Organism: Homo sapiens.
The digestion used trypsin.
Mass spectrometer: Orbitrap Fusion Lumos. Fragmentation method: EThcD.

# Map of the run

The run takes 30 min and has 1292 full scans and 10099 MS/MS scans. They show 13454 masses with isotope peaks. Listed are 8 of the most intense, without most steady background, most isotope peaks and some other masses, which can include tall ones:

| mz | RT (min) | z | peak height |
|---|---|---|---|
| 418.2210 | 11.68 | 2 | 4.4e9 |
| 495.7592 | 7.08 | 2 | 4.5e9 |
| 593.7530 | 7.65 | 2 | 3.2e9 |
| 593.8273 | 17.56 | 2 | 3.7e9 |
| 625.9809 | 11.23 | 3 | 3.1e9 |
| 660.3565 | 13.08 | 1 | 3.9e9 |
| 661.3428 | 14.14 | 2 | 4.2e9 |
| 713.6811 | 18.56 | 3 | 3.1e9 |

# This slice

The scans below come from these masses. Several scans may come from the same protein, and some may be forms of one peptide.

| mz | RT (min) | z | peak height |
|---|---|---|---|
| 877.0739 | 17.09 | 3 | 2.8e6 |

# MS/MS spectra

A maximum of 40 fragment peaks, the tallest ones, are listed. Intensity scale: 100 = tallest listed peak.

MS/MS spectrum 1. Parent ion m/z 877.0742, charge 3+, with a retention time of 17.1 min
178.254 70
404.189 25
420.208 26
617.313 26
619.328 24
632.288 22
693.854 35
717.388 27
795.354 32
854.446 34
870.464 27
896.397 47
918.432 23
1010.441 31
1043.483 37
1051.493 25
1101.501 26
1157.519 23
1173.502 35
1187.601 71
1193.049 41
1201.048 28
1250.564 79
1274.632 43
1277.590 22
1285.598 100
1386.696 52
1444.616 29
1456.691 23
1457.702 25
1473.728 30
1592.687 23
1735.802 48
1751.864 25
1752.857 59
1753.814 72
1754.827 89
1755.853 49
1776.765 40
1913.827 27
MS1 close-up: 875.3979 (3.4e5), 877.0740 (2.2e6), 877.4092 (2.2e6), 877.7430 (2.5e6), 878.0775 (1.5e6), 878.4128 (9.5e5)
Best candidate: IDPSDSYTNYSPSFQGHVTISADK, high
Assigned peaks:
ion	m/z
y4	420.208
y8	870.464
y13	1386.696
y13(2+)	693.854
y14	1473.728
y19(2+)	1051.493
y22(2+)	1201.048
z4	404.189
z7	717.388
z8	854.446
z14	1457.702
z17(2+)	918.432
z19(2+)	1043.483
c6	632.288
c7	795.354
c8	896.397
c9	1010.441
c10	1173.502
c13	1444.616
c16	1776.765
c17	1913.827
c22(2+)	1193.049
c23(2+)	1250.564
y6-17	617.313
y14-17	1456.691
z6+1	619.328
z11+1	1187.601
z12+1	1274.632

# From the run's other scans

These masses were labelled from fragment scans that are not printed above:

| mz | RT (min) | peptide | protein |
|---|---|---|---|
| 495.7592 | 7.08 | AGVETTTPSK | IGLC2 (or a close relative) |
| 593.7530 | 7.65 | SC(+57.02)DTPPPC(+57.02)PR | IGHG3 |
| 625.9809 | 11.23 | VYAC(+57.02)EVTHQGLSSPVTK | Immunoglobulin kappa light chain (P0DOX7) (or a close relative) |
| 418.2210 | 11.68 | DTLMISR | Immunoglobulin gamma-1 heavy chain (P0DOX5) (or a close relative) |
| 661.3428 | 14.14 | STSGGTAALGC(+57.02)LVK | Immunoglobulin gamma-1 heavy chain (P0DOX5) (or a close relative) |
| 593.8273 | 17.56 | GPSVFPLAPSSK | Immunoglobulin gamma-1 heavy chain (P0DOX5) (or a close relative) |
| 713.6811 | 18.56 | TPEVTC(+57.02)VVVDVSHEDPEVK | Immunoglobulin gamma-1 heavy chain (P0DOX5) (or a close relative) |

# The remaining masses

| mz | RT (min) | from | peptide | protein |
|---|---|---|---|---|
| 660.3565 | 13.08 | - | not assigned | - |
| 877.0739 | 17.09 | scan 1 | IDPSDSYTNYSPSFQGHVTISADK | IGHV5-10-1 |